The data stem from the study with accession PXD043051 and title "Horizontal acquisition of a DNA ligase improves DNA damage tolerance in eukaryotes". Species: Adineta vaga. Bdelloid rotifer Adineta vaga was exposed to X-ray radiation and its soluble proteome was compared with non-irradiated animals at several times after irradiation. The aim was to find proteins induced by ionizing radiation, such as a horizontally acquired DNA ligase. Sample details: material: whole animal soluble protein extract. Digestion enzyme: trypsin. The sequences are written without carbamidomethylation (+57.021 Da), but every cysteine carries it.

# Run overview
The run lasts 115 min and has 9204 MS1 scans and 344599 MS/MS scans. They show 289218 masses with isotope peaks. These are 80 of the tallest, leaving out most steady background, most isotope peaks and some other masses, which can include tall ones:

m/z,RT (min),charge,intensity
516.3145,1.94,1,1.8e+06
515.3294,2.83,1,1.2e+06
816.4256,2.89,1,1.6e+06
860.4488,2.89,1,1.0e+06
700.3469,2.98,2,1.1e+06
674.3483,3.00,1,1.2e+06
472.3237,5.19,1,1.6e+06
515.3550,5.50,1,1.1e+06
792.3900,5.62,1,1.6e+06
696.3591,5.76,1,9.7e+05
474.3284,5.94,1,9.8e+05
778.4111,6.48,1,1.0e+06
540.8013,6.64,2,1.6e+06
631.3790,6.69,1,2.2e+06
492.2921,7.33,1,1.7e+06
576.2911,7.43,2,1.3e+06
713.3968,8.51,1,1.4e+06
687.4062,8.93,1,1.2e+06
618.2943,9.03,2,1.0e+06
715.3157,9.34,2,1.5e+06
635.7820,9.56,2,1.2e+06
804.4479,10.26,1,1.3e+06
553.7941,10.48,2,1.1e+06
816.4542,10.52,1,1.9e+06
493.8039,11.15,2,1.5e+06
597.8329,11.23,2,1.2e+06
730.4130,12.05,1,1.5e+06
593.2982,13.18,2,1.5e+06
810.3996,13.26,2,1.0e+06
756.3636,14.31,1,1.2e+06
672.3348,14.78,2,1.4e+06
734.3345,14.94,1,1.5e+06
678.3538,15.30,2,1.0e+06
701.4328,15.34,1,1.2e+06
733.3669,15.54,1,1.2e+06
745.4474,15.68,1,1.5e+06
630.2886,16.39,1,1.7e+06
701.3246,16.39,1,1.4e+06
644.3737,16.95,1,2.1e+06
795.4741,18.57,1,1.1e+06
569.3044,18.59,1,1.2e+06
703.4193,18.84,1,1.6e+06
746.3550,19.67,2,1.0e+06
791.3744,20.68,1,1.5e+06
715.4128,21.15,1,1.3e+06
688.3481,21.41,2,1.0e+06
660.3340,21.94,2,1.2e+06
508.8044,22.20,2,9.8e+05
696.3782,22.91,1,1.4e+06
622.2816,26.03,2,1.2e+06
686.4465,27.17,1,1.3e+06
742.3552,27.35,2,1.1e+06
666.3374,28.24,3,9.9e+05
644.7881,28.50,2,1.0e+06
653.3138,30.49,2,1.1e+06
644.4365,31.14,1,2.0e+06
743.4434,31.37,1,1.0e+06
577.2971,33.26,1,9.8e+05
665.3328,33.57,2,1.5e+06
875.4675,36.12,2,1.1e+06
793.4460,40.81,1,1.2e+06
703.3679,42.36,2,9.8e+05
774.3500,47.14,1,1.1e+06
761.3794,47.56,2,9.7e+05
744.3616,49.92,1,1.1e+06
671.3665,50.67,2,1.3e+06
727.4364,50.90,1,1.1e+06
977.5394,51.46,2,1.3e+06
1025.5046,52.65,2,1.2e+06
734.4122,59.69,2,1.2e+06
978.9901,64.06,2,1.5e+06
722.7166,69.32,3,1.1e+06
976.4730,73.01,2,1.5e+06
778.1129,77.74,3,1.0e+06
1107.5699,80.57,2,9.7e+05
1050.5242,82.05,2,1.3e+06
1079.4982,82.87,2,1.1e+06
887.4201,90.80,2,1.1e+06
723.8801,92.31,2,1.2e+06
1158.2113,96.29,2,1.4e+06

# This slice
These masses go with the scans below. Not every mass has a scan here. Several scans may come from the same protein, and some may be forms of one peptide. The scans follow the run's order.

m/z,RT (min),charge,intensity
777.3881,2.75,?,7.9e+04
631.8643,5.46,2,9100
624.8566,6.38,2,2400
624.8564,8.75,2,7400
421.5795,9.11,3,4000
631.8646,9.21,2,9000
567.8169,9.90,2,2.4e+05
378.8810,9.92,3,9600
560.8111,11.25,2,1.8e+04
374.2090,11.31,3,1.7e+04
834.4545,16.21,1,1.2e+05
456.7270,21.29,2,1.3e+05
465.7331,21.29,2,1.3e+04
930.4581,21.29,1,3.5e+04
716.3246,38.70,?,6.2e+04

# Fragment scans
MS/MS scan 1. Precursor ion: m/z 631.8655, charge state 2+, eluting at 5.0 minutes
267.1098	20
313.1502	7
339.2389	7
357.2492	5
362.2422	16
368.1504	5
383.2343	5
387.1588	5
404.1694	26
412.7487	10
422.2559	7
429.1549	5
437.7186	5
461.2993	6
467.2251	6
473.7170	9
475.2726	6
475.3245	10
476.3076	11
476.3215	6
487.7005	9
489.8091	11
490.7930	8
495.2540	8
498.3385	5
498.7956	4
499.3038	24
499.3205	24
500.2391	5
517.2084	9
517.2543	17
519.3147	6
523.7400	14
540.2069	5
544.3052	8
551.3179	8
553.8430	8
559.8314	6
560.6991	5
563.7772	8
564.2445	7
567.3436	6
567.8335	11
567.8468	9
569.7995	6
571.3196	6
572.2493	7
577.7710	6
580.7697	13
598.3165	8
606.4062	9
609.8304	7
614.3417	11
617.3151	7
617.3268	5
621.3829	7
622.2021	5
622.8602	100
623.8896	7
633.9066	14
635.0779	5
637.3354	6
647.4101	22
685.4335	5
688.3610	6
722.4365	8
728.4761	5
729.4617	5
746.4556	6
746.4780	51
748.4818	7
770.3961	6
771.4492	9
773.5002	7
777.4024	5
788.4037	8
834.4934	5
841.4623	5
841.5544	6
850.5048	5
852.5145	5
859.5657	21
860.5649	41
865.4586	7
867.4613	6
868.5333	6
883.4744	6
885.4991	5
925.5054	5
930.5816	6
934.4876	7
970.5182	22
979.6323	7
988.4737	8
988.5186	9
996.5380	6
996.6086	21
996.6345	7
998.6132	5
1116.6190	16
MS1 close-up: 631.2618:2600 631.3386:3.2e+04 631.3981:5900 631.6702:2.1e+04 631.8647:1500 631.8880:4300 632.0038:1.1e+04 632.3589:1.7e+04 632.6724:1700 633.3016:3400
Peptide candidates: unidentified

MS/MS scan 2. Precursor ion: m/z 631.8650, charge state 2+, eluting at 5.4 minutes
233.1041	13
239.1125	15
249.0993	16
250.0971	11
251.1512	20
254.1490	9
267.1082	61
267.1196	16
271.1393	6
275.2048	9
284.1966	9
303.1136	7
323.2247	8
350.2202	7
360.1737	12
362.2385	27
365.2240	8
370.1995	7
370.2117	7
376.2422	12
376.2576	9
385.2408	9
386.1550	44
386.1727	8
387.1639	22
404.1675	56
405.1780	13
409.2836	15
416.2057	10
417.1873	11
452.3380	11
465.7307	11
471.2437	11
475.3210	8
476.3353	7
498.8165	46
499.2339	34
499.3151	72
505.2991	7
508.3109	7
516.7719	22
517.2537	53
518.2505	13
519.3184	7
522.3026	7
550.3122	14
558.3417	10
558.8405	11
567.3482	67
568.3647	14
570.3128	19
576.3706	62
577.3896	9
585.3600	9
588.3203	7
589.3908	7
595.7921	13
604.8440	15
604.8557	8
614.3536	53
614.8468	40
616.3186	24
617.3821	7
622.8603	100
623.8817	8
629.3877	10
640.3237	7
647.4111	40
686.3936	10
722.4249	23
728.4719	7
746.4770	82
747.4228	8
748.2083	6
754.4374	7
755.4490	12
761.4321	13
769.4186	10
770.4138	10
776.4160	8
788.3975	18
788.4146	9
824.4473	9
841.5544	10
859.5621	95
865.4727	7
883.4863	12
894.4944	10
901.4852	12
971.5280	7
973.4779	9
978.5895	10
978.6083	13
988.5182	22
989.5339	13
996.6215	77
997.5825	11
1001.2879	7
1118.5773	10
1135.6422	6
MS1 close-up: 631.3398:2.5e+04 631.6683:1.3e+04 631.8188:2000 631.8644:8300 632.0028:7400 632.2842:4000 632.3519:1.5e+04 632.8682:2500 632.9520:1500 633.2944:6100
Peptide candidates: no peptide assigned

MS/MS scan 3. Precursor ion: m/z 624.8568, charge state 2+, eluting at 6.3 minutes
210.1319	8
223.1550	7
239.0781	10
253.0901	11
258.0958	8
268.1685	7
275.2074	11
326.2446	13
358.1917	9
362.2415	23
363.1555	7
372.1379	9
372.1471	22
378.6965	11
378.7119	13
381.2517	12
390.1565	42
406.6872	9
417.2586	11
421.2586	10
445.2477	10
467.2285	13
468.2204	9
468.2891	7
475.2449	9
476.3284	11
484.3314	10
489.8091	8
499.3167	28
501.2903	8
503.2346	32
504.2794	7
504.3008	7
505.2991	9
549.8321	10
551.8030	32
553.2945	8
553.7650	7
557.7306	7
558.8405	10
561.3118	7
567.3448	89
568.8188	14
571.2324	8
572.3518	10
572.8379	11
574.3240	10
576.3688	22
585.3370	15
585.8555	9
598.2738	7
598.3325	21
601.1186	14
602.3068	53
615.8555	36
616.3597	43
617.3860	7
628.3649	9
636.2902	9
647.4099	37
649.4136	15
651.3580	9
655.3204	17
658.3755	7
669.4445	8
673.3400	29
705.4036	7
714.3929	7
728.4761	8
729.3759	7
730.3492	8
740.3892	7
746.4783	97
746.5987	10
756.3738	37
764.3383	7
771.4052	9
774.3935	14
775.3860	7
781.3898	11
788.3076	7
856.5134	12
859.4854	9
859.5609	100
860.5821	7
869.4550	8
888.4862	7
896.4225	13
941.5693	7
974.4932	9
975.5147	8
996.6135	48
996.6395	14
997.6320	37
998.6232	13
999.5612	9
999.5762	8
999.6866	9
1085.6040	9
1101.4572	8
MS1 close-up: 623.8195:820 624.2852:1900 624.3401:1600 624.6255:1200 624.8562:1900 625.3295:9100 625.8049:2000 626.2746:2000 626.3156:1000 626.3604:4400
Peptide candidates:
  DHHLVATISKK (confidence 99%)
From: Uncharacterized protein (BJG266_LOCUS2456, A0A813X3F8, Adineta steineri)
What each peak is:
- b2, 253.0901
- y2, 275.2074
- y3, 362.2415
- b3-H2O, 372.1379
- b7-H2O++, 378.6965
- b3, 390.1565
- int. HLVA, 421.2586
- y9-H2O++, 489.8091
- b4, 503.2346
- b10++, 551.8030
- y10-NH3++, 558.8405
- y10++, 567.3448
- y5, 576.3688
- b5, 602.3068
- p-H2O++, 615.8555
- p-H2O++ iso1, 616.3597
- y6, 647.4099
- b6-H2O, 655.3204
- b6, 673.3400
- y7-H2O, 728.4761
- y7, 746.4783
- b7-H2O, 756.3738
- b7, 774.3935
- y8, 859.5609
- b8-H2O, 869.4550
- b9, 974.4932
- y9, 996.6135

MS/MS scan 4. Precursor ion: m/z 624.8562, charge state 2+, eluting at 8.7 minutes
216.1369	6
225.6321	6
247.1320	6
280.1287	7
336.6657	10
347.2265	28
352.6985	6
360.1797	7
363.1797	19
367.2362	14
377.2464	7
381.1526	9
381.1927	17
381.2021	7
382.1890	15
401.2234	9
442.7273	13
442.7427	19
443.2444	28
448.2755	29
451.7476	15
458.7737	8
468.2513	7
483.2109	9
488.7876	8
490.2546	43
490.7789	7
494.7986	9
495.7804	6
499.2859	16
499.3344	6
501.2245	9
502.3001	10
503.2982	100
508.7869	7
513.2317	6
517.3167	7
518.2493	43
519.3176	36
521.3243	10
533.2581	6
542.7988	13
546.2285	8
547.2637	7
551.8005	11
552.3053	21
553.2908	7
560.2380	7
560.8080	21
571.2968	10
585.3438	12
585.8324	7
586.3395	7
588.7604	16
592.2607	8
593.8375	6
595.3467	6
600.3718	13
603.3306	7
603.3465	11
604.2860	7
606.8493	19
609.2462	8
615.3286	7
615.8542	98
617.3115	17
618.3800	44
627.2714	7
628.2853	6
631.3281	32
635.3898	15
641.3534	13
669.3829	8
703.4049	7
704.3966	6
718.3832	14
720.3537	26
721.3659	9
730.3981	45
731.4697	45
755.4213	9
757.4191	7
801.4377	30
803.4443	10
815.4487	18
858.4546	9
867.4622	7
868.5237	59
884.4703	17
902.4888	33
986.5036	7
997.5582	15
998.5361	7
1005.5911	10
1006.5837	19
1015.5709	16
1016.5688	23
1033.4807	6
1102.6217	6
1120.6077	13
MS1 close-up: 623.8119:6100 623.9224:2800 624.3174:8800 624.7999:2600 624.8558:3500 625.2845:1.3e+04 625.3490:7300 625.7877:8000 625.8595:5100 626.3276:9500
Peptide candidates:
  KDHHLVATISK (confidence 99%)
From: Uncharacterized protein (BJG266_LOCUS2456, A0A813X3F8, Adineta steineri)
What each peak is:
- a2, 216.1369
- y3, 347.2265
- b3-H2O, 363.1797
- b3, 381.1927
- b7++, 401.2234
- b8-H2O++, 442.7427
- y4, 448.2755
- b8++, 451.7476
- a4, 490.2546
- b9-H2O++, 499.2859
- b4-NH3, 501.2245
- y9++, 503.2982
- b4, 518.2493
- y5, 519.3176
- b10-H2O++, 542.7988
- b10++, 551.8005
- y10-NH3++, 552.3053
- y10++, 560.8080
- y6-H2O, 600.3718
- p-H2O++, 615.8542
- y6, 618.3800
- b5, 631.3281
- b6, 730.3981
- y7, 731.4697
- b7, 801.4377
- y8, 868.5237
- b8-H2O, 884.4703
- b8, 902.4888
- b9-H2O, 997.5582
- b9-NH3, 998.5361
- y9, 1005.5911
- b9, 1015.5709
- b10, 1102.6217
- y10, 1120.6077

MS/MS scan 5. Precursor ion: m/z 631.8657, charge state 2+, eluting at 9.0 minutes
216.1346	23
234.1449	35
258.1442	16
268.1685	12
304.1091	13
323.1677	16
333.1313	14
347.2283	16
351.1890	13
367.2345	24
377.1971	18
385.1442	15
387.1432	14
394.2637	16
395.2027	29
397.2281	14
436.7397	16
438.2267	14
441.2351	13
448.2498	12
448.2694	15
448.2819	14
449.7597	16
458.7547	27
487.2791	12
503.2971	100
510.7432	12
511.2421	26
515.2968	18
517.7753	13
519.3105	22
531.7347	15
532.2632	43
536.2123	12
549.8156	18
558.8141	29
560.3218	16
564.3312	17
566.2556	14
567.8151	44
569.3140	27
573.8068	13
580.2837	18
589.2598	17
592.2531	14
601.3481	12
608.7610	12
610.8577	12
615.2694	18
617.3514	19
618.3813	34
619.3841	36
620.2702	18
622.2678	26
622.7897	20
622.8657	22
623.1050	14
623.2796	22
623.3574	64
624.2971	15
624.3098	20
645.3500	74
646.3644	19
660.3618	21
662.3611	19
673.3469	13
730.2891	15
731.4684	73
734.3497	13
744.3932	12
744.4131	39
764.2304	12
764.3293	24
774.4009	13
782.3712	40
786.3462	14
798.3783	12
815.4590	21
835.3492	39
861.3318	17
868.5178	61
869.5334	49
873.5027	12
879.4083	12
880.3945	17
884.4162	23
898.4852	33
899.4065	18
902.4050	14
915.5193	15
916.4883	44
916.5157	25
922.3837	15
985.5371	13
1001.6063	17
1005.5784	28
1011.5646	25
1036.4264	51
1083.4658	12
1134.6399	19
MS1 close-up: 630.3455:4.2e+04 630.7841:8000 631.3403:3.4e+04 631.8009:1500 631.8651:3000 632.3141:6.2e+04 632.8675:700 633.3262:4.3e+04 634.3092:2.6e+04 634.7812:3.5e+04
Peptide candidates: no reliable match

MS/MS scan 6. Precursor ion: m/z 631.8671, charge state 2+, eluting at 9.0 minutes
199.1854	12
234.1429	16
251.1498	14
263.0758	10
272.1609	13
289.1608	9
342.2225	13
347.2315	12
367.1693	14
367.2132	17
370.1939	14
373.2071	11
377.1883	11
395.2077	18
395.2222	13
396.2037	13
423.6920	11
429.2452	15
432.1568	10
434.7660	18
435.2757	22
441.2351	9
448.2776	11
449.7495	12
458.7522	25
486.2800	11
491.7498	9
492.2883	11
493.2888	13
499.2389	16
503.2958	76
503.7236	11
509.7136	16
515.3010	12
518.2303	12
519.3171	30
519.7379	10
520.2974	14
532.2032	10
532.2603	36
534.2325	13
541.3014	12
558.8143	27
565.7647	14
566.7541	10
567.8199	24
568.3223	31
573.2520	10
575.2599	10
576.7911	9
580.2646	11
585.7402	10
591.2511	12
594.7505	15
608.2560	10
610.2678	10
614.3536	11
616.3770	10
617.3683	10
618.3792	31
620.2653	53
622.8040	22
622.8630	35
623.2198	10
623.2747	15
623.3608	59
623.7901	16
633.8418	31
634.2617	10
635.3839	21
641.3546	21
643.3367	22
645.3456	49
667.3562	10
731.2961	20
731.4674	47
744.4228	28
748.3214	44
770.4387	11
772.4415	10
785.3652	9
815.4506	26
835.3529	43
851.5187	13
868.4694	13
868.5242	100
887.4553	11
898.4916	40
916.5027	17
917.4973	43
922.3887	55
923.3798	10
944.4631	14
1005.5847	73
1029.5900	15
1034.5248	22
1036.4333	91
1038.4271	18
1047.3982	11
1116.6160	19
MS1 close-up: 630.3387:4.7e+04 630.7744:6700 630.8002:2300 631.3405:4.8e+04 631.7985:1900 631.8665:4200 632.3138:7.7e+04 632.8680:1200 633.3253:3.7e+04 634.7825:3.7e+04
Against scan 4, the neutral mass is about 14.02 Da heavier. Recurring here: scan 4's y3, y4, y5, y6, y7, y8, y9 and y9++. Shifted by that mass: that scan's b3 to 395.2077, b4 to 532.2603, b5 to 645.3456, b6 to 744.4228, b7 to 815.4506.
Peptide candidates:
  KD[+14.0157]HHLVATISK (confidence 85%)
  another sequence or form (confidence 15%)
From: Uncharacterized protein (BJG266_LOCUS2456, A0A813X3F8, Adineta steineri)
What each peak is:
- y2, 234.1429
- int. HL, 251.1498
- int. VAT, 272.1609
- y3, 347.2315
- a3, 367.2132
- int. ATIS, 373.2071
- b3-H2O, 377.1883
- b3, 395.2077
- y8++, 434.7660
- y4, 448.2776
- b8-H2O++, 449.7495
- b8++, 458.7522
- y9++, 503.2958
- b9++, 515.3010
- y5, 519.3171
- b4, 532.2603
- b10++, 558.8143
- y10++, 567.8199
- y10++ iso1, 568.3223
- y6, 618.3792
- p-H2O++, 622.8630
- p-NH3++, 623.3608
- b5, 645.3456
- y7, 731.4674
- b6, 744.4228
- b7, 815.4506
- y8, 868.5242
- b8-H2O, 898.4916
- b8, 916.5027
- y9, 1005.5847
- b9, 1029.5900
- b10, 1116.6160

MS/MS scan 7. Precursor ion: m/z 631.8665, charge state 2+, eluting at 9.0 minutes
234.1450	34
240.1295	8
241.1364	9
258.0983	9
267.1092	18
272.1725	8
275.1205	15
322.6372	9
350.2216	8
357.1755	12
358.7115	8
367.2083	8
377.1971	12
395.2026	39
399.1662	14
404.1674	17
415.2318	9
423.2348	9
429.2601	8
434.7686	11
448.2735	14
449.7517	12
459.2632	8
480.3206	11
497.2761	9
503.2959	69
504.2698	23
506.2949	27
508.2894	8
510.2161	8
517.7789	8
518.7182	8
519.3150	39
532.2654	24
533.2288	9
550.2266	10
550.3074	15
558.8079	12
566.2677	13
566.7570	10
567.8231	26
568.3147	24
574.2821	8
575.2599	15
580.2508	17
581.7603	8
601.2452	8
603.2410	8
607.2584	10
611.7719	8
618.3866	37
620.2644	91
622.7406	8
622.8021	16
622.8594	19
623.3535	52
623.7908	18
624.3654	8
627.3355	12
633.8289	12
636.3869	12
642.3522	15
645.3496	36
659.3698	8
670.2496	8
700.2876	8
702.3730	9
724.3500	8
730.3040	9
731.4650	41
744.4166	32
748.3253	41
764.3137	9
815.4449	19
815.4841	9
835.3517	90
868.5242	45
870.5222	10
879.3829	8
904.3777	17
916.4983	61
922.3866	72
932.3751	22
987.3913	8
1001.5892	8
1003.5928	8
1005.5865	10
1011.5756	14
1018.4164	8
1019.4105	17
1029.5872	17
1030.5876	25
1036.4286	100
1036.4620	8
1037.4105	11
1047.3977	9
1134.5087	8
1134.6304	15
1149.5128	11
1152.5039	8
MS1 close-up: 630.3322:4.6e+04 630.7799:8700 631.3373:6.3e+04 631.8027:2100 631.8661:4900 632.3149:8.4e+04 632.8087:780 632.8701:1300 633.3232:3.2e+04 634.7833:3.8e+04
Same neutral mass and time as scan 6, whose y5, y6, y7, y8, y8++, y9, y9++ and y10++ recur. So it is probably the same peptide, although on its own this scan gives no match.
Peptide candidates: unassigned

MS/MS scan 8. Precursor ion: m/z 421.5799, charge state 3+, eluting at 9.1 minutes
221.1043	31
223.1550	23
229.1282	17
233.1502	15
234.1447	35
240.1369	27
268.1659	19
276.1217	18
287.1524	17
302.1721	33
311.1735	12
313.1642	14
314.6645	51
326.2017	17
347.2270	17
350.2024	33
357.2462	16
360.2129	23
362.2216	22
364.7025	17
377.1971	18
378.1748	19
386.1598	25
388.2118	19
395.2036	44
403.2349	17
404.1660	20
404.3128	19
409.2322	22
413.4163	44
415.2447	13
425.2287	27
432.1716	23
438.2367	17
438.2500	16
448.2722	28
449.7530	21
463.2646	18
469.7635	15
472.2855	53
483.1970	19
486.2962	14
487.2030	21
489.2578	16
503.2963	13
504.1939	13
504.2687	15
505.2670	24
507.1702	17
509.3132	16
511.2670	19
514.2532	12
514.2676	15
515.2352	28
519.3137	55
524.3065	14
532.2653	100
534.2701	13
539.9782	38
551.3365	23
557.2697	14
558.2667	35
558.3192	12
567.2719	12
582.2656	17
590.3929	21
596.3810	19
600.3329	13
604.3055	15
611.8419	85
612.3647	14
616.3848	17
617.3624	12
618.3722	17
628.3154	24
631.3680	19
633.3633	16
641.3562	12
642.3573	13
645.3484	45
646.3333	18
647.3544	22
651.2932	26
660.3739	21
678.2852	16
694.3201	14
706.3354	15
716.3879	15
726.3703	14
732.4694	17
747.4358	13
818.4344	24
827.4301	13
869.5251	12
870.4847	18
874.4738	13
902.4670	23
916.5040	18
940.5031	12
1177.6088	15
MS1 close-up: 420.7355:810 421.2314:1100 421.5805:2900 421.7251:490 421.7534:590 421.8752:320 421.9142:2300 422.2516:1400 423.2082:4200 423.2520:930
Same neutral mass as scan 6, at another charge and at about the same time. Shared peaks include scan 6's b5, b8, y2, y3, y4, y5, y6 and y9++.
Peptide candidates:
  KD[+14.0157]HHLVATISK (confidence 75%)
  K[+14.0157]DHHLVATISK (confidence 15%)
From: Uncharacterized protein (BJG266_LOCUS2456, A0A813X3F8, Adineta steineri)
What each peak is (top candidate):
- y2, 234.1447
- b2-H2O, 240.1369
- int. TIS, 302.1721
- b5-NH3++, 314.6645
- y3, 347.2270
- b3-H2O, 377.1971
- b3-NH3, 378.1748
- int. HHL, 388.2118
- b3, 395.2036
- int. D[+14.0157]HH, 404.1660
- y4, 448.2722
- b8-H2O++, 449.7530
- y9++, 503.2963
- a4, 504.2687
- b4-H2O, 514.2532
- b4-NH3, 515.2352
- y5, 519.3137
- b4, 532.2653
- y6, 618.3722
- b5-NH3, 628.3154
- b5, 645.3484
- b8, 916.5040

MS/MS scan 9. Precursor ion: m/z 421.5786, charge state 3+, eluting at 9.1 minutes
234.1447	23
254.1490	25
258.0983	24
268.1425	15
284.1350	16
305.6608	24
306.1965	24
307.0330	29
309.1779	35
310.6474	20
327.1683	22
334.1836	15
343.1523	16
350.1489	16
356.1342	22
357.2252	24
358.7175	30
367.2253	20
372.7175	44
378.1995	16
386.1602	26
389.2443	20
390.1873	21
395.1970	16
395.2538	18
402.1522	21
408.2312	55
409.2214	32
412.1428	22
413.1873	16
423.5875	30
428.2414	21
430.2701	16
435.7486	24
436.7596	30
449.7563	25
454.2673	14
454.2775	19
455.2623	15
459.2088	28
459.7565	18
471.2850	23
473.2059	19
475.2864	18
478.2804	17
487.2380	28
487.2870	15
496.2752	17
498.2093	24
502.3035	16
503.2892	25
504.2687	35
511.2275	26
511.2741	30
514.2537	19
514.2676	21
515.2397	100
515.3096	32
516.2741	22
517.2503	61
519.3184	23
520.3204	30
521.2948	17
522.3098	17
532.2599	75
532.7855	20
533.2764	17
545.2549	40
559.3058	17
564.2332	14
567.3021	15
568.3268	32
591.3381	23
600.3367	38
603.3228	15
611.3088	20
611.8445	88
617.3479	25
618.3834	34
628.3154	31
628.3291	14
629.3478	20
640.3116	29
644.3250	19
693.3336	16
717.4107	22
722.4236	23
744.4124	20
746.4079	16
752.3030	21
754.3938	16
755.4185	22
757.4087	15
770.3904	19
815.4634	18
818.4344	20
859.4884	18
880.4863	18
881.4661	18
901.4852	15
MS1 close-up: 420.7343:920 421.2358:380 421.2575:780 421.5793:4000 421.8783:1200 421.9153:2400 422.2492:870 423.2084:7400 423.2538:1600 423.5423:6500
The same neutral mass as scan 6, in a different charge state and at about the same time. Shared peaks include scan 6's b3, b4, b6, b7, y2, y5, y6 and y9++.
Peptide candidates:
  KD[+14.0157]HHLVATISK (confidence 75%)
  K[+14.0157]DHHLVATISK (confidence 15%)
From: Uncharacterized protein (BJG266_LOCUS2456, A0A813X3F8, Adineta steineri)
What each peak is (top candidate):
- y2, 234.1447
- y7-H2O++, 357.2252
- b6++, 372.7175
- b3, 395.1970
- b7++, 408.2312
- y4-H2O, 430.2701
- b8-H2O++, 449.7563
- y9++, 503.2892
- a4, 504.2687
- b4-H2O, 514.2537
- b4-NH3, 515.2397
- int. D[+14.0157]HHL, 517.2503
- y5, 519.3184
- b4, 532.2599
- y10-NH3++, 559.3058
- y6, 618.3834
- b5-NH3, 628.3154
- b6, 744.4124
- b7, 815.4634

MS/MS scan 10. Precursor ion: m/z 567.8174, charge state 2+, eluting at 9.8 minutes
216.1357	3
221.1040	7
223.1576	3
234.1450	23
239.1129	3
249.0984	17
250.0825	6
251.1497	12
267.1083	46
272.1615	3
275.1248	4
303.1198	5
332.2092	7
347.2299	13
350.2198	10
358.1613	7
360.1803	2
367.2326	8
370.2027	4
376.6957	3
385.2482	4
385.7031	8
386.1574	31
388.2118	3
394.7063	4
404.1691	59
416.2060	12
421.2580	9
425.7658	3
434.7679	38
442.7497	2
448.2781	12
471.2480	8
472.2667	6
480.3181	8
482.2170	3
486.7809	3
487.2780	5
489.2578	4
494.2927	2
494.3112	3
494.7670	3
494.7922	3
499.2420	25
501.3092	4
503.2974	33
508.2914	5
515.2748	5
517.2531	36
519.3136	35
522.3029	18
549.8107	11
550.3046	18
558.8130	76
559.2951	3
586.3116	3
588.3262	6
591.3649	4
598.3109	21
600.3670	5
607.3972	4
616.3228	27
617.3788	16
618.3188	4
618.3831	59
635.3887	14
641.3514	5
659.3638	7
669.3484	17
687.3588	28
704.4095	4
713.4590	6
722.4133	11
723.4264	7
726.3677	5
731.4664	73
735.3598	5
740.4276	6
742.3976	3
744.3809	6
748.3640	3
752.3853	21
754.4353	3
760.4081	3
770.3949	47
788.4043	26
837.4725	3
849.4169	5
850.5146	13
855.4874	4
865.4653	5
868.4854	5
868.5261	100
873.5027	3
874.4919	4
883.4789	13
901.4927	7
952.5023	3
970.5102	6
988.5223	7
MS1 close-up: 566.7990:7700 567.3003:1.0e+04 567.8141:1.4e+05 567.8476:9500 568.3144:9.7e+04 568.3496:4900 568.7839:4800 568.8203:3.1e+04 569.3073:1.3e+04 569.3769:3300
Peptide candidates: no confident match

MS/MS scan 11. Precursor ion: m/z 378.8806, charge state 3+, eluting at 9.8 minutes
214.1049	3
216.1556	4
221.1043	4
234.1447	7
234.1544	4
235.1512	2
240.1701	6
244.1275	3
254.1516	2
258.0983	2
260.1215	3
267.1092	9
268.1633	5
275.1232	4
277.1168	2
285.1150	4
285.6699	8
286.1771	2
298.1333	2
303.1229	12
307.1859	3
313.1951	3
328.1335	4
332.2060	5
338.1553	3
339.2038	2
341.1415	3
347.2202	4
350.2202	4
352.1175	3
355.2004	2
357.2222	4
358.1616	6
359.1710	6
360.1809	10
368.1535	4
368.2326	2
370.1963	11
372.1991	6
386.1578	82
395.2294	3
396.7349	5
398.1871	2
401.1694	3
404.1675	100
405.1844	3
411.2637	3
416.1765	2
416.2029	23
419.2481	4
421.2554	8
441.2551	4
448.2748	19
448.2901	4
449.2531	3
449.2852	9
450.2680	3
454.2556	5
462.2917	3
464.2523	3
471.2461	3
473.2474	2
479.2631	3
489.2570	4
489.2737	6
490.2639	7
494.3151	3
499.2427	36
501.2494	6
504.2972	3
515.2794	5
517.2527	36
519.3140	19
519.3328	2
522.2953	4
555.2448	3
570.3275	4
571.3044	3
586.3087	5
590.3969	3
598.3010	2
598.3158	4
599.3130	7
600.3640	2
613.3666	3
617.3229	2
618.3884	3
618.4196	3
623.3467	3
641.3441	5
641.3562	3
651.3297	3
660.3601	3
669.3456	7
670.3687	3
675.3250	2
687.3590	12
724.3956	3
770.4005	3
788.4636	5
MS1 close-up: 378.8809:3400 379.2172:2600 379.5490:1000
Peptide candidates: no confident match

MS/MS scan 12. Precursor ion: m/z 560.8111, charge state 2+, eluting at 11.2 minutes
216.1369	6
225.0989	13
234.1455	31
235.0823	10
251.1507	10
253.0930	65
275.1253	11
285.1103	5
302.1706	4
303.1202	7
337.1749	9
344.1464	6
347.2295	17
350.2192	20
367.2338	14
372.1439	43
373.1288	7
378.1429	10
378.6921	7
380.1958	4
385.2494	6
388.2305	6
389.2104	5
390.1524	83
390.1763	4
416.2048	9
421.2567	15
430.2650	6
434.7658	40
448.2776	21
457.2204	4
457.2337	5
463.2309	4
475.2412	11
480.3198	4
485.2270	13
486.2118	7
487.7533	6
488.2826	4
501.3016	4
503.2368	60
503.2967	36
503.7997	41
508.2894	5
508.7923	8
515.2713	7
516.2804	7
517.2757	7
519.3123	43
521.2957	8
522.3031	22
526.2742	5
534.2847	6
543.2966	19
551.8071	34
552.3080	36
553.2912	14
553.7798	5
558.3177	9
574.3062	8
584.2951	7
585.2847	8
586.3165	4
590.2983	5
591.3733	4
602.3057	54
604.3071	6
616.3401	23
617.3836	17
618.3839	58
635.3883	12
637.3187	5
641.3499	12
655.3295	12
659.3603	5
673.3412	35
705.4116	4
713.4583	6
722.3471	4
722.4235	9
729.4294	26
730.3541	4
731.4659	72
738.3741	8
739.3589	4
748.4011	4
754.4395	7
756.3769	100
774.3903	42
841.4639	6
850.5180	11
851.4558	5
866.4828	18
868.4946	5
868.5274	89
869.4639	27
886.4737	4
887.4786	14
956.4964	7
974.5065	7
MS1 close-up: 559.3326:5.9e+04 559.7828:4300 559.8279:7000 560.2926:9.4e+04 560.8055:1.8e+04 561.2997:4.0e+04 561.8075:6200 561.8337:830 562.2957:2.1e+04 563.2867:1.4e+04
Compared with scan 4, the neutral mass is about 128.09 Da lighter. Shared peaks include that scan's y3, y4, y5, y6, y7, y8 and y9++. Moved by the same mass, divided by the ion's charge: that scan's b4 to 390.1524 (b3 here), b5 to 503.2368 (b4 here), b6 to 602.3057 (b5 here), b7 to 673.3412 (b6 here), b7++ to 337.1749 (b6++ here).
Peptide candidates:
  DHHLVATISK (confidence 99%)
From: Uncharacterized protein (BJG266_LOCUS2456, A0A813X3F8, Adineta steineri)
What each peak is:
- y2-H2O, 216.1369
- a2, 225.0989
- y2, 234.1455
- b2-H2O, 235.0823
- int. HL, 251.1507
- b2, 253.0930
- int. HH, 275.1253
- int. TIS, 302.1706
- b6++, 337.1749
- y3, 347.2295
- int. HLV, 350.2192
- b3-H2O, 372.1439
- b7-H2O++, 378.6921
- b3, 390.1524
- int. HLVA, 421.2567
- y4-H2O, 430.2650
- y8++, 434.7658
- y4, 448.2776
- a4, 475.2412
- b4-H2O, 485.2270
- b9++, 487.7533
- y5-H2O, 501.3016
- b4, 503.2368
- y9++, 503.2967
- y9++ iso1, 503.7997
- y5, 519.3123
- p-H2O++, 551.8071
- p-H2O++ iso1, 552.3080
- a5, 574.3062
- b5-H2O, 584.2951
- b5, 602.3057
- y6, 618.3839
- b6-H2O, 655.3295
- b6, 673.3412
- y7-H2O, 713.4583
- y7, 731.4659
- b7-H2O, 756.3769
- b7, 774.3903
- y8-H2O, 850.5180
- y8, 868.5274
- b8-H2O, 869.4639
- b8, 887.4786
- b9-H2O, 956.4964
- b9, 974.5065

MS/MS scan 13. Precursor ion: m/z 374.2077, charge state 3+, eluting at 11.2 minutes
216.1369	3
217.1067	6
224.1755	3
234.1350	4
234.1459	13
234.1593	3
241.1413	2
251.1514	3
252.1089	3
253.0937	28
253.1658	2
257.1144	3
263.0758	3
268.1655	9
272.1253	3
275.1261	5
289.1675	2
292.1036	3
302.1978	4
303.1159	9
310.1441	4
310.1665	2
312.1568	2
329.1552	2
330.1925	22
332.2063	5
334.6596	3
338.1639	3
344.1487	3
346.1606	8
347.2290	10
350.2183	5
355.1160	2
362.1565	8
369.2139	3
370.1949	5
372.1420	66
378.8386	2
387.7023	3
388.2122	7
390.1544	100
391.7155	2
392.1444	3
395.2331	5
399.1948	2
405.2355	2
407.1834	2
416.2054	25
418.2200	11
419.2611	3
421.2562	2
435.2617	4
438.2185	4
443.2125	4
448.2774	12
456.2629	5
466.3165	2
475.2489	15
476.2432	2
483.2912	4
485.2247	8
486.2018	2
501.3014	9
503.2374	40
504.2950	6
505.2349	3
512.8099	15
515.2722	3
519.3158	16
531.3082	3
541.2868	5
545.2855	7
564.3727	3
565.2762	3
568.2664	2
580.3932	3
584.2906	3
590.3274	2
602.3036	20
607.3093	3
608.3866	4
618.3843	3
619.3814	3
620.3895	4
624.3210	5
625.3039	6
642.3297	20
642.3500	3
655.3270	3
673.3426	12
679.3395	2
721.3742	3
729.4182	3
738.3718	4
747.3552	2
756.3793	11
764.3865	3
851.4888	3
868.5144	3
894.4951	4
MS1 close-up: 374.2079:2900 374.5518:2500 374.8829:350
The same neutral mass as scan 12, at another charge and at about the same time. The peaks in common include scan 12's b4, b5, b6, y2, y3, y4, y5 and y6.
Peptide candidates:
  DHHLVATISK (confidence 99%)
From: Uncharacterized protein (BJG266_LOCUS2456, A0A813X3F8, Adineta steineri)
What each peak is:
- y2-H2O, 216.1369
- y2, 234.1459
- int. HL, 251.1514
- b2, 253.0937
- int. HH, 275.1261
- y3, 347.2290
- int. HLV, 350.2183
- a3, 362.1565
- b3-H2O, 372.1420
- b7++, 387.7023
- int. HHL, 388.2122
- b3, 390.1544
- int. HLVA, 421.2562
- y4, 448.2774
- b4-H2O, 485.2247
- y5-H2O, 501.3014
- b4, 503.2374
- y5, 519.3158
- b5-H2O, 584.2906
- b5, 602.3036
- y6, 618.3843
- b6-H2O, 655.3270
- b6, 673.3426
- b7-H2O, 756.3793

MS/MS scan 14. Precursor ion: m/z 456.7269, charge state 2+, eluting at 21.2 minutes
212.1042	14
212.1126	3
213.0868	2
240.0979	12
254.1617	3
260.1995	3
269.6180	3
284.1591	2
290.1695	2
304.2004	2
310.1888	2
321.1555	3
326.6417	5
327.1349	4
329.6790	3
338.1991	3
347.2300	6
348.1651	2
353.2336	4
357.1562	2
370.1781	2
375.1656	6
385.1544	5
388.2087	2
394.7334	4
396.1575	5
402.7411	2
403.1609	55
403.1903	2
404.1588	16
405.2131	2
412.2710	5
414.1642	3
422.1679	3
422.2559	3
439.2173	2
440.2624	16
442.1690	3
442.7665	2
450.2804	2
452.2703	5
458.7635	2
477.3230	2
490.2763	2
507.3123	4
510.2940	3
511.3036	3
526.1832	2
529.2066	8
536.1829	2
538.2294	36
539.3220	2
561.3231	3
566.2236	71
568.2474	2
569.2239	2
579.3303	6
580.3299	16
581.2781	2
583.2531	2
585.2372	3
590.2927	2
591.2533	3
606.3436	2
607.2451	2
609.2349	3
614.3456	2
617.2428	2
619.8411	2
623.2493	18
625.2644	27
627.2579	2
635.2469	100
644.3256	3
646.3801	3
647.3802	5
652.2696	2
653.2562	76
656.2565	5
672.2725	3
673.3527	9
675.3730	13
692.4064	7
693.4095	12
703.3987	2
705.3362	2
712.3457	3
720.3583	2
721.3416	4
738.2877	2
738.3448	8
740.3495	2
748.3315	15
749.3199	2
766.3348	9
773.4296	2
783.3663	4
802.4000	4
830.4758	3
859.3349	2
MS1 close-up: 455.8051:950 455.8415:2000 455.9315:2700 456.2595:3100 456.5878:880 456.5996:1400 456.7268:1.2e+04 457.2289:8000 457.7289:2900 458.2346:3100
Peptide candidates:
  QE[-18.0106]YYSIK (confidence 55%)
  another sequence or form (confidence 45%)
From: Uncharacterized protein (BJG266_LOCUS2456, A0A813X3F8, Adineta steineri), if the peptide is right
What each peak is:
- a2, 212.1042
- b2, 240.0979
- y2, 260.1995
- int. YY, 327.1349
- y3, 347.2300
- a3, 375.1656
- b3-H2O, 385.1544
- int. YYS-H2O, 396.1575
- b3, 403.1609
- int. YYS, 414.1642
- y4, 510.2940
- a4, 538.2294
- b4, 566.2236
- a5, 625.2644
- b5-H2O, 635.2469
- b5, 653.2562
- y5, 673.3527
- a6, 738.3448
- b6-H2O, 748.3315
- b6-NH3, 749.3199
- b6, 766.3348

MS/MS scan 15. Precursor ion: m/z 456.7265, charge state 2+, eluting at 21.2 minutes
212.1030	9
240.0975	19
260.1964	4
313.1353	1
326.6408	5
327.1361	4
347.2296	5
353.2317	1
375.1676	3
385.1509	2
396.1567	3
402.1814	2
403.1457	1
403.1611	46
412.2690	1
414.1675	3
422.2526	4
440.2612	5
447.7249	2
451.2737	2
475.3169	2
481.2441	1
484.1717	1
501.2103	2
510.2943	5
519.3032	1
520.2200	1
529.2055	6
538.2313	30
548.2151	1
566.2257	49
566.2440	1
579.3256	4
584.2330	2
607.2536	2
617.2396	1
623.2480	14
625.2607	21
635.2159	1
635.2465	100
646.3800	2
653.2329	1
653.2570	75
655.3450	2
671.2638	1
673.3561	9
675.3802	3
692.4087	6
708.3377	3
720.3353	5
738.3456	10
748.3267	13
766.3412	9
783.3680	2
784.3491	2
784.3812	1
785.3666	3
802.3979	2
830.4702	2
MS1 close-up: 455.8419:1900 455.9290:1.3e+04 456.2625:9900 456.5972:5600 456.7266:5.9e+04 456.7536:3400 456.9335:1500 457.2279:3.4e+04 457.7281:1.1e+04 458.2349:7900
Peptide candidates:
  QE[-18.0106]YYSIK (confidence 55%)
  another sequence or form (confidence 45%)
From: Uncharacterized protein (BJG266_LOCUS2456, A0A813X3F8, Adineta steineri), if the peptide is right
What each peak is:
- a2, 212.1030
- b2, 240.0975
- y2, 260.1964
- int. YY, 327.1361
- y3, 347.2296
- a3, 375.1676
- b3-H2O, 385.1509
- int. YYS-H2O, 396.1567
- b3, 403.1611
- int. YYS, 414.1675
- p-H2O++, 447.7249
- y4, 510.2943
- a4, 538.2313
- b4-H2O, 548.2151
- b4, 566.2257
- a5, 625.2607
- b5-H2O, 635.2465
- b5, 653.2570
- y5-H2O, 655.3450
- y5, 673.3561
- a6, 738.3456
- b6-H2O, 748.3267
- b6, 766.3412
- y6, 784.3812

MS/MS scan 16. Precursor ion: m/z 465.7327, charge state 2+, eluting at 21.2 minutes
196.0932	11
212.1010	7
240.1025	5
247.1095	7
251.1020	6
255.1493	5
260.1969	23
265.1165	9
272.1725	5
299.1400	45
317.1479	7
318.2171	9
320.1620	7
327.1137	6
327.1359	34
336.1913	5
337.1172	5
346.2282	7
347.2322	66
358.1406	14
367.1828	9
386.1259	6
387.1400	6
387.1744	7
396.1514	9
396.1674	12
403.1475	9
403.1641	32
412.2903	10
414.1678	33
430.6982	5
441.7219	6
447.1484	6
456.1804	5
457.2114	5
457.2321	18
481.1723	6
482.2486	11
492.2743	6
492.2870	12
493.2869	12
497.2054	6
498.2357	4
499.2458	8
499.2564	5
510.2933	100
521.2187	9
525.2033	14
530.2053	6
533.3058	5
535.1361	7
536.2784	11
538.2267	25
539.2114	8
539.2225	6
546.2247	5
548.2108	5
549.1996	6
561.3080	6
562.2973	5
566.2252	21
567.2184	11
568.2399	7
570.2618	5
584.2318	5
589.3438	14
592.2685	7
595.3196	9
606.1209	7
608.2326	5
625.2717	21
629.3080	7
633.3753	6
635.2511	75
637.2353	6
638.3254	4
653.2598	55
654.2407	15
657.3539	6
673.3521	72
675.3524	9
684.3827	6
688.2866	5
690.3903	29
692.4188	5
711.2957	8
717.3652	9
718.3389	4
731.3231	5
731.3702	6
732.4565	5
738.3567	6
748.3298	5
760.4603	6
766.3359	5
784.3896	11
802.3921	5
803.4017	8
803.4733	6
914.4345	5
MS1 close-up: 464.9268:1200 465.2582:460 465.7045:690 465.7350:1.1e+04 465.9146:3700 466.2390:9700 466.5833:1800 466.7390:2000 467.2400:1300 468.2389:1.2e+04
Peptide candidates:
  QEYYSIK (confidence 85%)
  another sequence or form (confidence 15%)
From: Uncharacterized protein (BJG266_LOCUS2456, A0A813X3F8, Adineta steineri)
What each peak is:
- b2-H2O, 240.1025
- y2, 260.1969
- y3, 347.2322
- int. YYS-H2O, 396.1514
- b3-H2O, 403.1641
- int. YYS, 414.1678
- p-NH3++, 457.2114
- y4-H2O, 492.2870
- y4, 510.2933
- b4-H2O, 566.2252
- b4-NH3, 567.2184
- b4, 584.2318
- b5-H2O, 653.2598
- b5-NH3, 654.2407
- y5, 673.3521
- b6-H2O, 766.3359
- y6-H2O, 784.3896
- y6, 802.3921

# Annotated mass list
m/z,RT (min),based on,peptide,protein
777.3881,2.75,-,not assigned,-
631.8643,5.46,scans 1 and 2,not assigned,-
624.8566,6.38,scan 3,DHHLVATISKK,Uncharacterized protein (A0A813X3F8)
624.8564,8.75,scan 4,KDHHLVATISK,Uncharacterized protein (A0A813X3F8)
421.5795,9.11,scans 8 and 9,KD[+14.0157]HHLVATISK (site uncertain),Uncharacterized protein (A0A813X3F8)
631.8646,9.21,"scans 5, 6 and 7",KD[+14.0157]HHLVATISK,Uncharacterized protein (A0A813X3F8)
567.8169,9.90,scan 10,not assigned,-
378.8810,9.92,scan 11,not assigned,-
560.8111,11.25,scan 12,DHHLVATISK,Uncharacterized protein (A0A813X3F8)
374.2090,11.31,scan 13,DHHLVATISK,Uncharacterized protein (A0A813X3F8)
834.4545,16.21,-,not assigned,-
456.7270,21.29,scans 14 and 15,QE[-18.0106]YYSIK (uncertain),"Uncharacterized protein (A0A813X3F8), if the peptide is right"
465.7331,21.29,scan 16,QEYYSIK,Uncharacterized protein (A0A813X3F8)
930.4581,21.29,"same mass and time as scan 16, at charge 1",QEYYSIK,Uncharacterized protein (A0A813X3F8)
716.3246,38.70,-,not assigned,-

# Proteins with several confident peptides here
- Scans 3, 4, 6, 8, 9, 12, 13 and 16: 4 peptides of Uncharacterized protein (BJG266_LOCUS2456, A0A813X3F8, Adineta steineri). These scans cover residues 81-87 and 145-156 of its 190 residues. Scans 14 and 15 may belong here too.